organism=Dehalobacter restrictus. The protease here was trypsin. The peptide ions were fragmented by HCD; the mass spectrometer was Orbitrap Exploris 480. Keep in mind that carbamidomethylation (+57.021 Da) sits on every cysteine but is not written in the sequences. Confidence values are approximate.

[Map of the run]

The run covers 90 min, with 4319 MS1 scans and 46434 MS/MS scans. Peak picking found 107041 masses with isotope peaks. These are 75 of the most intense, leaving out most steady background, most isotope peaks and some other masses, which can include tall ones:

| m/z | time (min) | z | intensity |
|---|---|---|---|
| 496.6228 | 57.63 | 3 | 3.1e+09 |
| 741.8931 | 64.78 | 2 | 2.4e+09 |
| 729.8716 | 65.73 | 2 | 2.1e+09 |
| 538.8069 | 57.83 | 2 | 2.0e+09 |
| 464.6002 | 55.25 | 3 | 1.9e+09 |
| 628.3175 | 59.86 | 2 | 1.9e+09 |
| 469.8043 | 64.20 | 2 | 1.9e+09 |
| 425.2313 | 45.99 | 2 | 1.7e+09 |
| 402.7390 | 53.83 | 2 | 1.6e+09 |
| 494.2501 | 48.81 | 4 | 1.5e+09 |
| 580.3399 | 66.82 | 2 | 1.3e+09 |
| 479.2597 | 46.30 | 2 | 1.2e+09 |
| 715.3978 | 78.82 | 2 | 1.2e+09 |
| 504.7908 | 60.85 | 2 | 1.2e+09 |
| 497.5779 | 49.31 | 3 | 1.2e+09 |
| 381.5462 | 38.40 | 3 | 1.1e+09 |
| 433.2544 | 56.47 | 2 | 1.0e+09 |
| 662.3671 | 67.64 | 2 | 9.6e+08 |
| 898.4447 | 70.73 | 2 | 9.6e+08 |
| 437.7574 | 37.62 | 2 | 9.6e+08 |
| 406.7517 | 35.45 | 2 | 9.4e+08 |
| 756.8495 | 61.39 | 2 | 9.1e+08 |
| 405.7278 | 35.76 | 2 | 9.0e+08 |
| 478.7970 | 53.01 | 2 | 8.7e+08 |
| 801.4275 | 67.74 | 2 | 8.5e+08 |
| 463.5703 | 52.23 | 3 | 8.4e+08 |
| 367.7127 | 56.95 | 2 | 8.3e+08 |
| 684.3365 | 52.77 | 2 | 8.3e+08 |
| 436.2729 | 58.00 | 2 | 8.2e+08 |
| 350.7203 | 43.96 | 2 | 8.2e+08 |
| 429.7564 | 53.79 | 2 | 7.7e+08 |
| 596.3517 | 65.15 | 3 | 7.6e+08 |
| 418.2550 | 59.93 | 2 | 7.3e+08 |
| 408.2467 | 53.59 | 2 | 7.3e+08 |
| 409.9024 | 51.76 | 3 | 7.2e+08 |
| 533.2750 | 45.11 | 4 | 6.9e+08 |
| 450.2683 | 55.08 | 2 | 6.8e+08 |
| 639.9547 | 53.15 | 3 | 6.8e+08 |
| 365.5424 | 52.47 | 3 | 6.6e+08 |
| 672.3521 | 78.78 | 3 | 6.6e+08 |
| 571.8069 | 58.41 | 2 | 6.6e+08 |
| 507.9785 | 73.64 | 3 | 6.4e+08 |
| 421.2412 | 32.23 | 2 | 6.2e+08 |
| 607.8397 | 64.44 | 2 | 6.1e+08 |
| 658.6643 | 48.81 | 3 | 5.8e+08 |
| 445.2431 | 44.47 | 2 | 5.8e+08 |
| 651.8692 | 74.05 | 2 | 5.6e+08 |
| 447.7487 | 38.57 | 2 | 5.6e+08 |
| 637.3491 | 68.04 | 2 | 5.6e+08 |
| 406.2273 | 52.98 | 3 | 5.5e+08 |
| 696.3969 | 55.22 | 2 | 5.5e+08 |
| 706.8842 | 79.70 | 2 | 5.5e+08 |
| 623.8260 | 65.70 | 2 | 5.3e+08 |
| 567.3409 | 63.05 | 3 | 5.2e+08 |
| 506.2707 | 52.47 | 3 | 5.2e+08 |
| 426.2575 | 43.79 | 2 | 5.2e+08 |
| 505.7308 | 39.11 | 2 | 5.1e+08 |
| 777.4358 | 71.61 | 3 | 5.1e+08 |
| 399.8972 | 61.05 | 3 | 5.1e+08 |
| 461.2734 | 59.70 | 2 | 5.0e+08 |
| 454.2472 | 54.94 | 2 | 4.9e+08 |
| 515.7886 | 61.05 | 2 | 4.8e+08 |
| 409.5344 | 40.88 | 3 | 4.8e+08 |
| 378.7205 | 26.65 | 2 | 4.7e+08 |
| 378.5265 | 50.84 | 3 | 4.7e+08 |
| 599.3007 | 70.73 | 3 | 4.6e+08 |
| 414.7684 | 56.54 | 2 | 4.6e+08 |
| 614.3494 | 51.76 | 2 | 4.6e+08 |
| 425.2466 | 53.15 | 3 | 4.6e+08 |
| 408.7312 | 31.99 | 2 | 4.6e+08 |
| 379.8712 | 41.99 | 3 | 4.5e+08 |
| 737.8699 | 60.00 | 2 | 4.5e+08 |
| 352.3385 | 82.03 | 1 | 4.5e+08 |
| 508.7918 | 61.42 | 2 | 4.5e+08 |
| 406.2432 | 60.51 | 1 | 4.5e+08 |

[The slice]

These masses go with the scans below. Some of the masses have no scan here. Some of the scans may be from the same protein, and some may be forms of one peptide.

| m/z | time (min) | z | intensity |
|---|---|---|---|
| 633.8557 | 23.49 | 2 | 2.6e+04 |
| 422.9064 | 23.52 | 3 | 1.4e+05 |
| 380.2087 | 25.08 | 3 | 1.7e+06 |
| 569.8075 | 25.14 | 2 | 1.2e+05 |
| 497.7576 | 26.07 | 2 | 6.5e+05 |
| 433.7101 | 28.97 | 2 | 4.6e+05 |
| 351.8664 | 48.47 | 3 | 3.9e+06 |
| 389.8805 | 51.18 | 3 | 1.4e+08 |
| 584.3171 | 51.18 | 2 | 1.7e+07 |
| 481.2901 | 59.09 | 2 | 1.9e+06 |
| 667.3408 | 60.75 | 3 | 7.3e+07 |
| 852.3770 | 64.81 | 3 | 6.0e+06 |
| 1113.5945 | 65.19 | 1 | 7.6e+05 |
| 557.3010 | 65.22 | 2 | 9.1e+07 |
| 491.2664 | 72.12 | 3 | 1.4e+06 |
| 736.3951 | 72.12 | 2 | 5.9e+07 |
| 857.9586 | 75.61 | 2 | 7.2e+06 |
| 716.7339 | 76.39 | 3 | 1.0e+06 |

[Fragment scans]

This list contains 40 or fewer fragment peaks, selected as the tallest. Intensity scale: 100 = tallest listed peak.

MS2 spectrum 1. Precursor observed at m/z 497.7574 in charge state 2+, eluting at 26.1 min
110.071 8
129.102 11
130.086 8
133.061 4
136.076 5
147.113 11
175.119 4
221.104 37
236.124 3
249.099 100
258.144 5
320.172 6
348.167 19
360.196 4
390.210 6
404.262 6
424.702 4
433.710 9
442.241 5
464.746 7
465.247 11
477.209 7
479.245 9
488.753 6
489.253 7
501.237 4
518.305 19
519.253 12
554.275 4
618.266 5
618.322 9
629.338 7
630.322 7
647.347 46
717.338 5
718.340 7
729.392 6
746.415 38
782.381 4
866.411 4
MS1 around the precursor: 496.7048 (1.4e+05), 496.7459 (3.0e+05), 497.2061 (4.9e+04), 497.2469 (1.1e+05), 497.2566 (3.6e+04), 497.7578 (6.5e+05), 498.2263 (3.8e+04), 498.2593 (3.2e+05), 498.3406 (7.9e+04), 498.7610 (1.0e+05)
Putative peptide: [Gln->pyro-Glu]-QHVENTRK
Reliability: 0.99
Runners-up: none in contention
Source protein: Homocysteine synthase (GQ588_12630, A0A857DKU1)
Labelled peaks:
110.071 8 H immonium
129.102 11 y1-H2O
130.086 8 y1-NH3
133.061 4 n/a
136.076 5 n/a
147.113 11 y1
175.119 4 n/a
221.104 37 a2
236.124 3 n/a
249.099 100 b2
258.144 5 n/a
320.172 6 a3
348.167 19 b3
360.196 4 n/a
390.210 6 n/a
404.262 6 y3
424.702 4 b7(2+)
433.710 9 n/a
442.241 5 y7(2+)
464.746 7 n/a
465.247 11 n/a
477.209 7 b4
479.245 9 n/a
488.753 6 parent-H2O(2+)
489.253 7 parent-H2O(2+) isotope
501.237 4 n/a
518.305 19 y4
519.253 12 n/a
554.275 4 n/a
618.266 5 n/a
618.322 9 n/a
629.338 7 y5-H2O
630.322 7 y5-NH3
647.347 46 y5
717.338 5 n/a
718.340 7 n/a
729.392 6 y6-NH3
746.415 38 y6
782.381 4 n/a
866.411 4 n/a

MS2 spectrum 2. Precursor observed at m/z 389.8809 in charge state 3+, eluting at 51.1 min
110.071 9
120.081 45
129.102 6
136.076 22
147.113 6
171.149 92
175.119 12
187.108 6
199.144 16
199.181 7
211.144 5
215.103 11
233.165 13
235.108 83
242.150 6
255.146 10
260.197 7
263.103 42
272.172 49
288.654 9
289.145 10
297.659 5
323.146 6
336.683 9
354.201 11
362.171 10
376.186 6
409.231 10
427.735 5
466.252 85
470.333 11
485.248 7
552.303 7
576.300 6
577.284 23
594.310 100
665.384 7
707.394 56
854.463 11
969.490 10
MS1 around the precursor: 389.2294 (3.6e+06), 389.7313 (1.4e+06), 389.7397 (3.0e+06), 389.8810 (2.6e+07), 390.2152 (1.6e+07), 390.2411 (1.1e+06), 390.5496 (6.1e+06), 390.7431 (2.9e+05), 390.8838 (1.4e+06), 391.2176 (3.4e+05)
Putative peptide: VVDFLQGHPR
Reliability: 0.99
Runners-up: none in contention
Source protein: Homocysteine synthase (GQ588_12630, A0A857DKU1)
Labelled peaks:
110.071 9 H immonium
120.081 45 F immonium
129.102 6 n/a
136.076 22 n/a
147.113 6 n/a
171.149 92 a2
175.119 12 y1
187.108 6 internal-VD-CO
199.144 16 b2
199.181 7 n/a
211.144 5 n/a
215.103 11 internal-VD
233.165 13 n/a
235.108 83 internal-DF-CO
242.150 6 internal-LQ
255.146 10 y2-NH3
260.197 7 n/a
263.103 42 internal-DF
272.172 49 y2
288.654 9 n/a
289.145 10 y5-NH3(2+)
297.659 5 y5(2+)
323.146 6 internal-QGH
336.683 9 n/a
354.201 11 y6(2+)
362.171 10 internal-VDF
376.186 6 internal-DFL
409.231 10 y3
427.735 5 y7(2+)
466.252 85 y4
470.333 11 n/a
485.248 7 y8(2+)
552.303 7 n/a
576.300 6 n/a
577.284 23 y5-NH3
594.310 100 y5
665.384 7 n/a
707.394 56 y6
854.463 11 y7
969.490 10 y8

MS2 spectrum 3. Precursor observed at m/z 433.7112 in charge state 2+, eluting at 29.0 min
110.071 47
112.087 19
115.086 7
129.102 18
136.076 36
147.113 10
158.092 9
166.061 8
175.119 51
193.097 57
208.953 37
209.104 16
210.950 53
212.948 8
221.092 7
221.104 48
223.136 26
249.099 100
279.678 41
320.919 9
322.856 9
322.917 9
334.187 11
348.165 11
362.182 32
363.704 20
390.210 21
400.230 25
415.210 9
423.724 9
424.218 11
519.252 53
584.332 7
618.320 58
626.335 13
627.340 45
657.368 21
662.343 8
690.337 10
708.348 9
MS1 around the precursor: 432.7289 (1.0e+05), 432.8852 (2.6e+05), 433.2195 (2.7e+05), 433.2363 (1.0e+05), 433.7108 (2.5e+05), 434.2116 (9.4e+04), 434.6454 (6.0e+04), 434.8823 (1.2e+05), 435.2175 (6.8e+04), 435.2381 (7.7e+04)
Relative to scan 1, this peptide measures about 128.09 Da lighter. Shared peaks include scan 1's b2 and b3. Moved by the same mass: scan 1's y4 to 390.210 (y3 here), y5 to 519.252 (y4 here), y6 to 618.320 (y5 here).
Putative peptide: [Gln->pyro-Glu]-QHVENTR
Reliability: 0.95
Runners-up: none in contention
Source protein: Homocysteine synthase (GQ588_12630, A0A857DKU1)
Labelled peaks:
110.071 47 H immonium
112.087 19 R-NH3 immonium
115.086 7 n/a
129.102 18 n/a
136.076 36 n/a
147.113 10 n/a
158.092 9 y1-NH3
166.061 8 n/a
175.119 51 y1
193.097 57 n/a
208.953 37 n/a
209.104 16 n/a
210.950 53 n/a
212.948 8 n/a
221.092 7 n/a
221.104 48 a2
223.136 26 n/a
249.099 100 b2
279.678 41 n/a
320.919 9 n/a
322.856 9 n/a
322.917 9 n/a
334.187 11 n/a
348.165 11 b3
362.182 32 n/a
363.704 20 n/a
390.210 21 y3
400.230 25 n/a
415.210 9 n/a
423.724 9 n/a
424.218 11 n/a
519.252 53 y4
584.332 7 n/a
618.320 58 y5
626.335 13 n/a
627.340 45 n/a
657.368 21 n/a
662.343 8 n/a
690.337 10 n/a
708.348 9 n/a

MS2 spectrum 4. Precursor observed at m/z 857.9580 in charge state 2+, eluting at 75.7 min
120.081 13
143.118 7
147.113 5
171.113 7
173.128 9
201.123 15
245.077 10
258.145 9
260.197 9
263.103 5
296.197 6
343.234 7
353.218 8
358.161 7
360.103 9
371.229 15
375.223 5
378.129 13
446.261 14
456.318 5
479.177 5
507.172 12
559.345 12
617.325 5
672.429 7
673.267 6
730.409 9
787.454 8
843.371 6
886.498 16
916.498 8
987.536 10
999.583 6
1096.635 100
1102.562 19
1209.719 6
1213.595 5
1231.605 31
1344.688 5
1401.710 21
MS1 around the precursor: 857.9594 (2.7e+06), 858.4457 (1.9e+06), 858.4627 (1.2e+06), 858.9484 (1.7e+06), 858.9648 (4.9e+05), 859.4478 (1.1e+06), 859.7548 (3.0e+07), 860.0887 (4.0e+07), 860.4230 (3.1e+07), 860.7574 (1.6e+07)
Putative peptide: LSIGIEDAEDIIADLK
Reliability: 0.99
Runners-up: none in contention
Source protein: Homocysteine synthase (GQ588_12630, A0A857DKU1)
Labelled peaks:
120.081 13 n/a
143.118 7 internal-IG-CO
147.113 5 y1
171.113 7 internal-IG
173.128 9 a2
201.123 15 b2
245.077 10 internal-ED
258.145 9 internal-SIG
260.197 9 y2
263.103 5 n/a
296.197 6 b3-H2O
343.234 7 a4
353.218 8 b4-H2O
358.161 7 internal-IED
360.103 9 n/a
371.229 15 b4
375.223 5 y3
378.129 13 n/a
446.261 14 y4
456.318 5 n/a
479.177 5 n/a
507.172 12 n/a
559.345 12 y5
617.325 5 n/a
672.429 7 y6
673.267 6 n/a
730.409 9 n/a
787.454 8 y7
843.371 6 n/a
886.498 16 n/a
916.498 8 y8
987.536 10 y9
999.583 6 n/a
1096.635 100 n/a
1102.562 19 y10
1209.719 6 n/a
1213.595 5 y11-H2O
1231.605 31 y11
1344.688 5 y12
1401.710 21 y13
Likely interfering peptide: FDDELPLGVILEEAR/2 at m/z 858.45, with 263.103 -> b2; 378.129 -> b3; 507.172 -> b4; 617.325 -> y5; 730.409 -> y6; 886.498 -> y8; 999.583 -> y9; 1096.635 -> y10; 1209.719 -> y11

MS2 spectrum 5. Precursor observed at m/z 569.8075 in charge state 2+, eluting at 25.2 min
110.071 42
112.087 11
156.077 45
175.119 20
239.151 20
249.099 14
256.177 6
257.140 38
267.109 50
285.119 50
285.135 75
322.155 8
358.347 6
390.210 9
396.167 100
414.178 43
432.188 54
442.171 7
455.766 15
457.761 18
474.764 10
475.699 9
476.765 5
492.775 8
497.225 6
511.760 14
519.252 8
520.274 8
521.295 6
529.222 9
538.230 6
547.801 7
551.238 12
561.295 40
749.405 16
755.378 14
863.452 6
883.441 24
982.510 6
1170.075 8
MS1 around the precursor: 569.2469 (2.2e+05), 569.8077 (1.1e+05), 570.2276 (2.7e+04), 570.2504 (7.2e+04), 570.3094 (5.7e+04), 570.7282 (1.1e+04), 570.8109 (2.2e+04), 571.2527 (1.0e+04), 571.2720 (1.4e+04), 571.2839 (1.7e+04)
Relative to scan 3, the neutral mass is about 272.19 Da heavier. The peaks in common include that scan's y1, y3 and y4. Moved by the same mass: that scan's b2 to 521.295 (b4 here).
Putative peptide: VRQHVENTR
Reliability: 0.99
Runners-up: none in contention
Source protein: Homocysteine synthase (GQ588_12630, A0A857DKU1)
Labelled peaks:
110.071 42 H immonium
112.087 11 R-NH3 immonium
156.077 45 n/a
175.119 20 y1
239.151 20 b2-NH3
249.099 14 n/a
256.177 6 b2
257.140 38 n/a
267.109 50 n/a
285.119 50 n/a
285.135 75 n/a
322.155 8 n/a
358.347 6 n/a
390.210 9 y3
396.167 100 n/a
414.178 43 n/a
432.188 54 n/a
442.171 7 n/a
455.766 15 n/a
457.761 18 n/a
474.764 10 n/a
475.699 9 n/a
476.765 5 n/a
492.775 8 n/a
497.225 6 n/a
511.760 14 y8-NH3(2+)
519.252 8 y4
520.274 8 y8(2+)
521.295 6 b4
529.222 9 n/a
538.230 6 n/a
547.801 7 n/a
551.238 12 n/a
561.295 40 parent-NH3(2+)
749.405 16 b6
755.378 14 y6
863.452 6 b7
883.441 24 y7
982.510 6 n/a
1170.075 8 n/a

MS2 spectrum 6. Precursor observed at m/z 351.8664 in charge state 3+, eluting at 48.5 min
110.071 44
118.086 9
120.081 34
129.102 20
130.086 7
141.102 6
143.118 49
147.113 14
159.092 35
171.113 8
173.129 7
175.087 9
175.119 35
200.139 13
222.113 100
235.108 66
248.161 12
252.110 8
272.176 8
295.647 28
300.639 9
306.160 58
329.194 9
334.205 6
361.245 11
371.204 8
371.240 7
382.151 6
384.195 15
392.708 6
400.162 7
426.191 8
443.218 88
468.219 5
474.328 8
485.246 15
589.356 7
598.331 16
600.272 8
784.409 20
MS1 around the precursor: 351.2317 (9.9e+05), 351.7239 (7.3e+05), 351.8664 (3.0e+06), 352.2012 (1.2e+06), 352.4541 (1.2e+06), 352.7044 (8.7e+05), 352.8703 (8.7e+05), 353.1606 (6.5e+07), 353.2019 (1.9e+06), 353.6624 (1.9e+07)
Putative peptide: VGLWINHSK
Reliability: 0.65
Runners-up: VGIWINHSK (0.30)
Leucine and isoleucine cannot be told apart here.
Labelled peaks (first sequence):
110.071 44 H immonium
118.086 9 n/a
120.081 34 n/a
129.102 20 a2
130.086 7 y1-NH3
141.102 6 n/a
143.118 49 n/a
147.113 14 y1
159.092 35 W immonium
171.113 8 n/a
173.129 7 n/a
175.087 9 n/a
175.119 35 n/a
200.139 13 n/a
222.113 100 n/a
235.108 66 n/a
248.161 12 n/a
252.110 8 n/a
272.176 8 n/a
295.647 28 n/a
300.639 9 n/a
306.160 58 n/a
329.194 9 n/a
334.205 6 n/a
361.245 11 n/a
371.204 8 y3
371.240 7 n/a
382.151 6 n/a
384.195 15 y6-NH3(2+)
392.708 6 y6(2+)
400.162 7 n/a
426.191 8 n/a
443.218 88 n/a
468.219 5 y4-NH3
474.328 8 n/a
485.246 15 y4
589.356 7 n/a
598.331 16 y5
600.272 8 n/a
784.409 20 y6

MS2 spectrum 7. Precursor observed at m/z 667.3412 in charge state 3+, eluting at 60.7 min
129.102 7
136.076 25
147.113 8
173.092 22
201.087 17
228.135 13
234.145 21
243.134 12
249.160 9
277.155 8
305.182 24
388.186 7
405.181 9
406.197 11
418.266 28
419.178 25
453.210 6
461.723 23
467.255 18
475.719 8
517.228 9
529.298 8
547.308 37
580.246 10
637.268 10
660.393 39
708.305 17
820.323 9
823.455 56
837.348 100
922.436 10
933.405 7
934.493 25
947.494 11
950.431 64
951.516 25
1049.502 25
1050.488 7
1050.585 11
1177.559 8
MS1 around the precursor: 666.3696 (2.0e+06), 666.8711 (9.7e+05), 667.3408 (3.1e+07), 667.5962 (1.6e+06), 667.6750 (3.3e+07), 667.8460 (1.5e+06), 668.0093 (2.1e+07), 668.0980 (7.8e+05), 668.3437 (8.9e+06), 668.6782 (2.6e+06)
Putative peptide: none found

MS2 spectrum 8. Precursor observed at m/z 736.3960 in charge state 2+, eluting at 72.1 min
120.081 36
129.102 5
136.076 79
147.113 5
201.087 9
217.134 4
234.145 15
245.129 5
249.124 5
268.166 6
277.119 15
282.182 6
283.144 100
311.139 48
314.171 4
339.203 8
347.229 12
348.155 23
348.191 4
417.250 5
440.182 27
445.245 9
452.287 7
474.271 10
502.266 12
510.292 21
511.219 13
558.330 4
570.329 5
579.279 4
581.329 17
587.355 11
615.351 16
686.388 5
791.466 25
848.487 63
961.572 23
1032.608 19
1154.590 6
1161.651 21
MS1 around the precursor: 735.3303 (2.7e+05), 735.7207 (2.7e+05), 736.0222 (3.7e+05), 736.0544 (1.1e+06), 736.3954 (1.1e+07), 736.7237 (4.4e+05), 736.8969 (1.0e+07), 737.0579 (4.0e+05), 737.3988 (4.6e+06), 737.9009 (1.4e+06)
Putative peptide: YFEALGPLAYISK
Reliability: 0.99
Runners-up: none in contention
Source protein: Homocysteine synthase (GQ588_12630, A0A857DKU1)
Labelled peaks:
120.081 36 F immonium
129.102 5 y1-H2O
136.076 79 Y immonium
147.113 5 y1
201.087 9 internal-EA
217.134 4 n/a
234.145 15 y2
245.129 5 n/a
249.124 5 internal-FE-CO
268.166 6 internal-LGP
277.119 15 internal-FE
282.182 6 internal-PLA
283.144 100 a2
311.139 48 b2
314.171 4 internal-EAL
339.203 8 internal-ALGP
347.229 12 y3
348.155 23 internal-FEA
348.191 4 internal-LAY
417.250 5 n/a
440.182 27 b3
445.245 9 internal-PLAY
452.287 7 n/a
474.271 10 n/a
502.266 12 n/a
510.292 21 y4
511.219 13 b4
558.330 4 internal-PLAYI
570.329 5 n/a
579.279 4 n/a
581.329 17 y5
587.355 11 n/a
615.351 16 n/a
686.388 5 n/a
791.466 25 y7
848.487 63 y8
961.572 23 y9
1032.608 19 y10
1154.590 6 n/a
1161.651 21 y11

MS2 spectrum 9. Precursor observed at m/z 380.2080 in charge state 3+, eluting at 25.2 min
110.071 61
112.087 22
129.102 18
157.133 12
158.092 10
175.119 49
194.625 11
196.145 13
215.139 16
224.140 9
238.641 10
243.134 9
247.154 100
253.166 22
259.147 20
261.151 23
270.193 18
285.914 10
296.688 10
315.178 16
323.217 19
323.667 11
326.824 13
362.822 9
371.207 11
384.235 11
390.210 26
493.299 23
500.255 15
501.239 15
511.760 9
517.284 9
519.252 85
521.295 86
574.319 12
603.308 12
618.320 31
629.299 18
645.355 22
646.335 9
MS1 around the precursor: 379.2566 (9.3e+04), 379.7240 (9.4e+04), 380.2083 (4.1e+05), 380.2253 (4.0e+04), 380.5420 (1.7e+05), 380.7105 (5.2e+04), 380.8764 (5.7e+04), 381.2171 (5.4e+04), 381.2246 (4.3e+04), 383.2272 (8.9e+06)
Same neutral mass as scan 5, at another charge and at about the same time. Recurring here: scan 5's b4, y1, y3 and y4.
Putative peptide: VRQHVENTR
Reliability: 0.99
Runners-up: none in contention
Source protein: Homocysteine synthase (GQ588_12630, A0A857DKU1)
Labelled peaks:
110.071 61 H immonium
112.087 22 R-NH3 immonium
129.102 18 n/a
157.133 12 n/a
158.092 10 y1-NH3
175.119 49 y1
194.625 11 n/a
196.145 13 n/a
215.139 16 n/a
224.140 9 n/a
238.641 10 n/a
243.134 9 n/a
247.154 100 n/a
253.166 22 n/a
259.147 20 n/a
261.151 23 b4(2+)
270.193 18 n/a
285.914 10 n/a
296.688 10 n/a
315.178 16 n/a
323.217 19 n/a
323.667 11 n/a
326.824 13 n/a
362.822 9 n/a
371.207 11 n/a
384.235 11 b3
390.210 26 y3
493.299 23 a4
500.255 15 n/a
501.239 15 y4-H2O
511.760 9 y8-NH3(2+)
517.284 9 n/a
519.252 85 y4
521.295 86 b4
574.319 12 n/a
603.308 12 n/a
618.320 31 y5
629.299 18 n/a
645.355 22 n/a
646.335 9 n/a

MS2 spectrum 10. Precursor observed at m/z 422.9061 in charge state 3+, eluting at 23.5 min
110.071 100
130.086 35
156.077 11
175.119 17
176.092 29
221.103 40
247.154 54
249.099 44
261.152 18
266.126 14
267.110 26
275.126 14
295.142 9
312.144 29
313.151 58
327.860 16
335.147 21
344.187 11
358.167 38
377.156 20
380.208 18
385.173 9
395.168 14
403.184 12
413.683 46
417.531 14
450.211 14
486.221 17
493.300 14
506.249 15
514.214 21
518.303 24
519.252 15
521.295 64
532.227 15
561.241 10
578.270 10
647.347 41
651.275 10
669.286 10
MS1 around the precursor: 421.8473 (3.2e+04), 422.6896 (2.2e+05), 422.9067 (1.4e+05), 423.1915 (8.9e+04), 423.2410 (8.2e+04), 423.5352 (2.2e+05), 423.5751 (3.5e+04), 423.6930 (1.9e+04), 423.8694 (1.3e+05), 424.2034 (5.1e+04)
Against scan 9, the neutral mass is about 128.09 Da heavier. Recurring here: scan 9's b4 and b4(2+). Moved by the same mass: that scan's y3 to 518.303 (y4 here), y4 to 647.347 (y5 here).
Putative peptide: VRQHVENTRK
Reliability: 0.90
Runners-up: none in contention
Source protein: Homocysteine synthase (GQ588_12630, A0A857DKU1)
Labelled peaks:
110.071 100 H immonium
130.086 35 y1-NH3
156.077 11 n/a
175.119 17 n/a
176.092 29 n/a
221.103 40 n/a
247.154 54 n/a
249.099 44 n/a
261.152 18 b4(2+)
266.126 14 n/a
267.110 26 n/a
275.126 14 n/a
295.142 9 n/a
312.144 29 n/a
313.151 58 n/a
327.860 16 n/a
335.147 21 n/a
344.187 11 n/a
358.167 38 n/a
377.156 20 n/a
380.208 18 n/a
385.173 9 n/a
395.168 14 n/a
403.184 12 n/a
413.683 46 n/a
417.531 14 n/a
450.211 14 n/a
486.221 17 n/a
493.300 14 a4
506.249 15 n/a
514.214 21 n/a
518.303 24 y4
519.252 15 n/a
521.295 64 b4
532.227 15 n/a
561.241 10 n/a
578.270 10 n/a
647.347 41 y5
651.275 10 n/a
669.286 10 n/a

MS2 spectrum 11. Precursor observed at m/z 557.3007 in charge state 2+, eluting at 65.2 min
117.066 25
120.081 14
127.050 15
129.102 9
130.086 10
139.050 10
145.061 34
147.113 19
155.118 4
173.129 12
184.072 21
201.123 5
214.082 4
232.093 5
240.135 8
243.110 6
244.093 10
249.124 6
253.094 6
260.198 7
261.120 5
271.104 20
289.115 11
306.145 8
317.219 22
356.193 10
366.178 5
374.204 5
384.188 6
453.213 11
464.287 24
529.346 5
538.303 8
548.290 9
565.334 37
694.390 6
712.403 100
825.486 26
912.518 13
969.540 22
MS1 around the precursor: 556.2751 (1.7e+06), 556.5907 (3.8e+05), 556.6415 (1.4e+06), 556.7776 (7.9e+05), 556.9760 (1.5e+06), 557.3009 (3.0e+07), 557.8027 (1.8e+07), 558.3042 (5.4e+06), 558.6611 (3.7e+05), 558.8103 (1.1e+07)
Putative peptide: GSGSIFTFGIK
Reliability: 0.99
Runners-up: none in contention
Source protein: Homocysteine synthase (GQ588_12630, A0A857DKU1)
Labelled peaks:
117.066 25 a2
120.081 14 F immonium
127.050 15 b2-H2O
129.102 9 y1-H2O
130.086 10 y1-NH3
139.050 10 n/a
145.061 34 b2
147.113 19 y1
155.118 4 n/a
173.129 12 internal-SI-CO
184.072 21 b3-H2O
201.123 5 internal-SI
214.082 4 internal-SGS-H2O
232.093 5 internal-SGS
240.135 8 n/a
243.110 6 n/a
244.093 10 n/a
249.124 6 internal-FT
253.094 6 n/a
260.198 7 y2
261.120 5 a4
271.104 20 b4-H2O
289.115 11 b4
306.145 8 internal-TFG
317.219 22 y3
356.193 10 n/a
366.178 5 n/a
374.204 5 n/a
384.188 6 b5-H2O
453.213 11 internal-FTFG
464.287 24 y4
529.346 5 n/a
538.303 8 n/a
548.290 9 parent-H2O(2+)
565.334 37 y5
694.390 6 y6-H2O
712.403 100 y6
825.486 26 y7
912.518 13 y8
969.540 22 y9

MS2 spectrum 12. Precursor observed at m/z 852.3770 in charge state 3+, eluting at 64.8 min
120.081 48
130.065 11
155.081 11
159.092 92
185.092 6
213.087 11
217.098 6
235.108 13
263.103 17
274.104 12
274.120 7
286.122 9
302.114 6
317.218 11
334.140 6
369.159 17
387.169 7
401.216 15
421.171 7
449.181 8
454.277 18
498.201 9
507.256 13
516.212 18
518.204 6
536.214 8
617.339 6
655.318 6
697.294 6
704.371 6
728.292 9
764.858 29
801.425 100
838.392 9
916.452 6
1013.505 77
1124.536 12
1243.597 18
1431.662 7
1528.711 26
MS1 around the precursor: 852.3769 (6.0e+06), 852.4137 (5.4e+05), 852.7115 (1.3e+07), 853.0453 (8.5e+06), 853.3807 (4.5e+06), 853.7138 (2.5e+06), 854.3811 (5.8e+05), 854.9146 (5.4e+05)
Putative peptide: FDWSASGEFPGMTEPDPSYHGLK
Reliability: 0.99
Runners-up: none in contention
Source protein: Homocysteine synthase (GQ588_12630, A0A857DKU1)
Labelled peaks:
120.081 48 F immonium
130.065 11 n/a
155.081 11 internal-PG
159.092 92 W immonium
185.092 6 internal-PS
213.087 11 internal-PD
217.098 6 n/a
235.108 13 a2
263.103 17 b2
274.104 12 internal-SGE
274.120 7 internal-WS
286.122 9 internal-PGM
302.114 6 internal-DW
317.218 11 y3
334.140 6 internal-GEF
369.159 17 n/a
387.169 7 internal-PGMT
401.216 15 y7(2+)
421.171 7 internal-SGEF
449.181 8 b3
454.277 18 y4
498.201 9 n/a
507.256 13 y9(2+)
516.212 18 internal-PGMTE
518.204 6 b4-H2O
536.214 8 b4
617.339 6 y5
655.318 6 internal-PSYHGL
697.294 6 internal-PDPSYH
704.371 6 y6
728.292 9 n/a
764.858 29 y14(2+)
801.425 100 y7
838.392 9 y15(2+)
916.452 6 y8
1013.505 77 y9
1124.536 12 y10-H2O
1243.597 18 y11
1431.662 7 y13
1528.711 26 y14

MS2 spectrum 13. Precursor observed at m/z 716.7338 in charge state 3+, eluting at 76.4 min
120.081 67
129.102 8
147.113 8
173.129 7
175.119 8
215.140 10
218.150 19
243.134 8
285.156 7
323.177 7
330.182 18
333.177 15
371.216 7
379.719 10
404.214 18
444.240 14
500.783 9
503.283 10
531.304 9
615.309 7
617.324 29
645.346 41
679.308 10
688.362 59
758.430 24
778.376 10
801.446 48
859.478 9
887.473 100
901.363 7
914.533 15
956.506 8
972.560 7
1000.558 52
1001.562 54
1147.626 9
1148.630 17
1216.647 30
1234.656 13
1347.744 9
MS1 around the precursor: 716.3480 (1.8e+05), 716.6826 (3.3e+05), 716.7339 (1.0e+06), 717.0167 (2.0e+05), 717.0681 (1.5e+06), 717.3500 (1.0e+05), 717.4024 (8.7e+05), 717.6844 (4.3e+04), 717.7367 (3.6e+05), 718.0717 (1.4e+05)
Putative peptide: RFINNLELFSLLANVADAK
Reliability: 0.99
Runners-up: none in contention
Source protein: Homocysteine synthase (GQ588_12630, A0A857DKU1)
Labelled peaks:
120.081 67 F immonium
129.102 8 y1-H2O
147.113 8 y1
173.129 7 n/a
175.119 8 n/a
215.140 10 internal-LE-CO
218.150 19 y2
243.134 8 internal-LE
285.156 7 internal-ANV
323.177 7 b5(2+)
330.182 18 n/a
333.177 15 y3
371.216 7 n/a
379.719 10 b6(2+)
404.214 18 y4
444.240 14 b7(2+)
500.783 9 b8(2+)
503.283 10 y5
531.304 9 b4
615.309 7 n/a
617.324 29 y6
645.346 41 b5
679.308 10 n/a
688.362 59 y7
758.430 24 b6
778.376 10 n/a
801.446 48 y8
859.478 9 a7
887.473 100 b7
901.363 7 n/a
914.533 15 y9
956.506 8 n/a
972.560 7 a8
1000.558 52 b8
1001.562 54 y10
1147.626 9 b9
1148.630 17 y11
1216.647 30 b10-H2O
1234.656 13 b10
1347.744 9 b11

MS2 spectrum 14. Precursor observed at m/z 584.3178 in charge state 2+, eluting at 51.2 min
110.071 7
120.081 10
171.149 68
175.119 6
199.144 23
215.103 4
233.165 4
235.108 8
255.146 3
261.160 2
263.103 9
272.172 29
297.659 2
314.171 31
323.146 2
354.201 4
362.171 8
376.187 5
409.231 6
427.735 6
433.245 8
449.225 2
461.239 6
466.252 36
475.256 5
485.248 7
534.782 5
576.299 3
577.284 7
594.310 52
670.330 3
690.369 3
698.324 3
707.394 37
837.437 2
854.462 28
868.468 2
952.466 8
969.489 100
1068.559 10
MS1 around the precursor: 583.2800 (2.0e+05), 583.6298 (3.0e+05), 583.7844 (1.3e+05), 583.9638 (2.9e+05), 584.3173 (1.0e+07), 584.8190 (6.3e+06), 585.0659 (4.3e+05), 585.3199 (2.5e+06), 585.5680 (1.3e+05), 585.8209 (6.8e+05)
Same neutral mass as scan 2, at another charge and at about the same time. Recurring here: scan 2's y5, y5(2+), y6, y6(2+), y7, y7(2+), y8 and y8(2+).
Putative peptide: VVDFLQGHPR
Reliability: 0.99
Runners-up: none in contention
Source protein: Homocysteine synthase (GQ588_12630, A0A857DKU1)
Labelled peaks:
110.071 7 H immonium
120.081 10 F immonium
171.149 68 a2
175.119 6 y1
199.144 23 b2
215.103 4 internal-VD
233.165 4 internal-FL-CO
235.108 8 internal-DF-CO
255.146 3 y2-NH3
261.160 2 internal-FL
263.103 9 internal-DF
272.172 29 y2
297.659 2 y5(2+)
314.171 31 b3
323.146 2 internal-QGH
354.201 4 y6(2+)
362.171 8 internal-VDF
376.187 5 internal-DFL
409.231 6 y3
427.735 6 y7(2+)
433.245 8 a4
449.225 2 y4-NH3
461.239 6 b4
466.252 36 y4
475.256 5 internal-VDFL
485.248 7 y8(2+)
534.782 5 y9(2+)
576.299 3 n/a
577.284 7 y5-NH3
594.310 52 y5
670.330 3 n/a
690.369 3 y6-NH3
698.324 3 n/a
707.394 37 y6
837.437 2 y7-NH3
854.462 28 y7
868.468 2 n/a
952.466 8 y8-NH3
969.489 100 y8
1068.559 10 y9

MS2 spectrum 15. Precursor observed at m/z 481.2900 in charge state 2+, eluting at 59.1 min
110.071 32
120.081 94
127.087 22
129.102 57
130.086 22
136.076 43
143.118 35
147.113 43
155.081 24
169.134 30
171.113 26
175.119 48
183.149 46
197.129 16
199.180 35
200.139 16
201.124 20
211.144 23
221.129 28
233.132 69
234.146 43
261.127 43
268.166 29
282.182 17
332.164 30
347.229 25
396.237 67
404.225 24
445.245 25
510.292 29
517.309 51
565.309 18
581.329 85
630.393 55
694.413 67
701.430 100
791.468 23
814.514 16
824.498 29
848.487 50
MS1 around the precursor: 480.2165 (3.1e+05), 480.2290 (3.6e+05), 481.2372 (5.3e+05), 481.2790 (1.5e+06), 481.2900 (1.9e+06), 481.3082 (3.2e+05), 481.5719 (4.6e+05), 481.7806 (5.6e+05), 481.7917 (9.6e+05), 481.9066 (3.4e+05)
Relative to scan 8, this peptide measures about 510.21 Da lighter. Recurring here: that scan's y1, y2, y3, y4, y5, y7 and y8.
Putative peptide: LGPLAYISK
Reliability: 0.99
Runners-up: none in contention
Source protein: Homocysteine synthase (GQ588_12630, A0A857DKU1)
Labelled peaks:
110.071 32 n/a
120.081 94 n/a
127.087 22 n/a
129.102 57 y1-H2O
130.086 22 y1-NH3
136.076 43 Y immonium
143.118 35 a2
147.113 43 y1
155.081 24 n/a
169.134 30 n/a
171.113 26 b2
175.119 48 n/a
183.149 46 n/a
197.129 16 n/a
199.180 35 n/a
200.139 16 n/a
201.124 20 n/a
211.144 23 n/a
221.129 28 n/a
233.132 69 n/a
234.146 43 y2
261.127 43 n/a
268.166 29 b3
282.182 17 internal-PLA
332.164 30 n/a
347.229 25 y3
396.237 67 y7(2+)
404.225 24 n/a
445.245 25 internal-PLAY
510.292 29 y4
517.309 51 n/a
565.309 18 n/a
581.329 85 y5
630.393 55 n/a
694.413 67 y6
701.430 100 n/a
791.468 23 y7
814.514 16 n/a
824.498 29 n/a
848.487 50 y8

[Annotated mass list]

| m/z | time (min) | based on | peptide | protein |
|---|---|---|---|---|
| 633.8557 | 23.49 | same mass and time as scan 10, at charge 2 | VRQHVENTRK | Homocysteine synthase (A0A857DKU1) |
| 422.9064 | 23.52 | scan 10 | VRQHVENTRK | Homocysteine synthase (A0A857DKU1) |
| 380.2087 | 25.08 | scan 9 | VRQHVENTR | Homocysteine synthase (A0A857DKU1) |
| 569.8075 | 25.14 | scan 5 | VRQHVENTR | Homocysteine synthase (A0A857DKU1) |
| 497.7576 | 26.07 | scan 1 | [Gln->pyro-Glu]-QHVENTRK | Homocysteine synthase (A0A857DKU1) |
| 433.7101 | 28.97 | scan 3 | [Gln->pyro-Glu]-QHVENTR | Homocysteine synthase (A0A857DKU1) |
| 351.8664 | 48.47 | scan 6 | VGLWINHSK (I or L uncertain) | - |
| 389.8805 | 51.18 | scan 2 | VVDFLQGHPR | Homocysteine synthase (A0A857DKU1) |
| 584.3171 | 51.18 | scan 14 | VVDFLQGHPR | Homocysteine synthase (A0A857DKU1) |
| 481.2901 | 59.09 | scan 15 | LGPLAYISK | Homocysteine synthase (A0A857DKU1) |
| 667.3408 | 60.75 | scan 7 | unlabelled | - |
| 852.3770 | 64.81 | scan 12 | FDWSASGEFPGMTEPDPSYHGLK | Homocysteine synthase (A0A857DKU1) |
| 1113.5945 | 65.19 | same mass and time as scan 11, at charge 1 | GSGSIFTFGIK | Homocysteine synthase (A0A857DKU1) |
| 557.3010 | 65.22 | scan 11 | GSGSIFTFGIK | Homocysteine synthase (A0A857DKU1) |
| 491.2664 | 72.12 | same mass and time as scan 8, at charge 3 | YFEALGPLAYISK | Homocysteine synthase (A0A857DKU1) |
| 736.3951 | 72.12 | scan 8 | YFEALGPLAYISK | Homocysteine synthase (A0A857DKU1) |
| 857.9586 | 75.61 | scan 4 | LSIGIEDAEDIIADLK | Homocysteine synthase (A0A857DKU1) |
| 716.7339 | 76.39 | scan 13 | RFINNLELFSLLANVADAK | Homocysteine synthase (A0A857DKU1) |

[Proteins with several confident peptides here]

- Scans 1, 2, 3, 4, 5, 8, 9, 10, 11, 12, 13, 14 and 15: 11 peptides of Homocysteine synthase (GQ588_12630, A0A857DKU1). These scans cover residues 228-263, 295-314, 339-349, 357-375 and 406-421 of its 427 residues.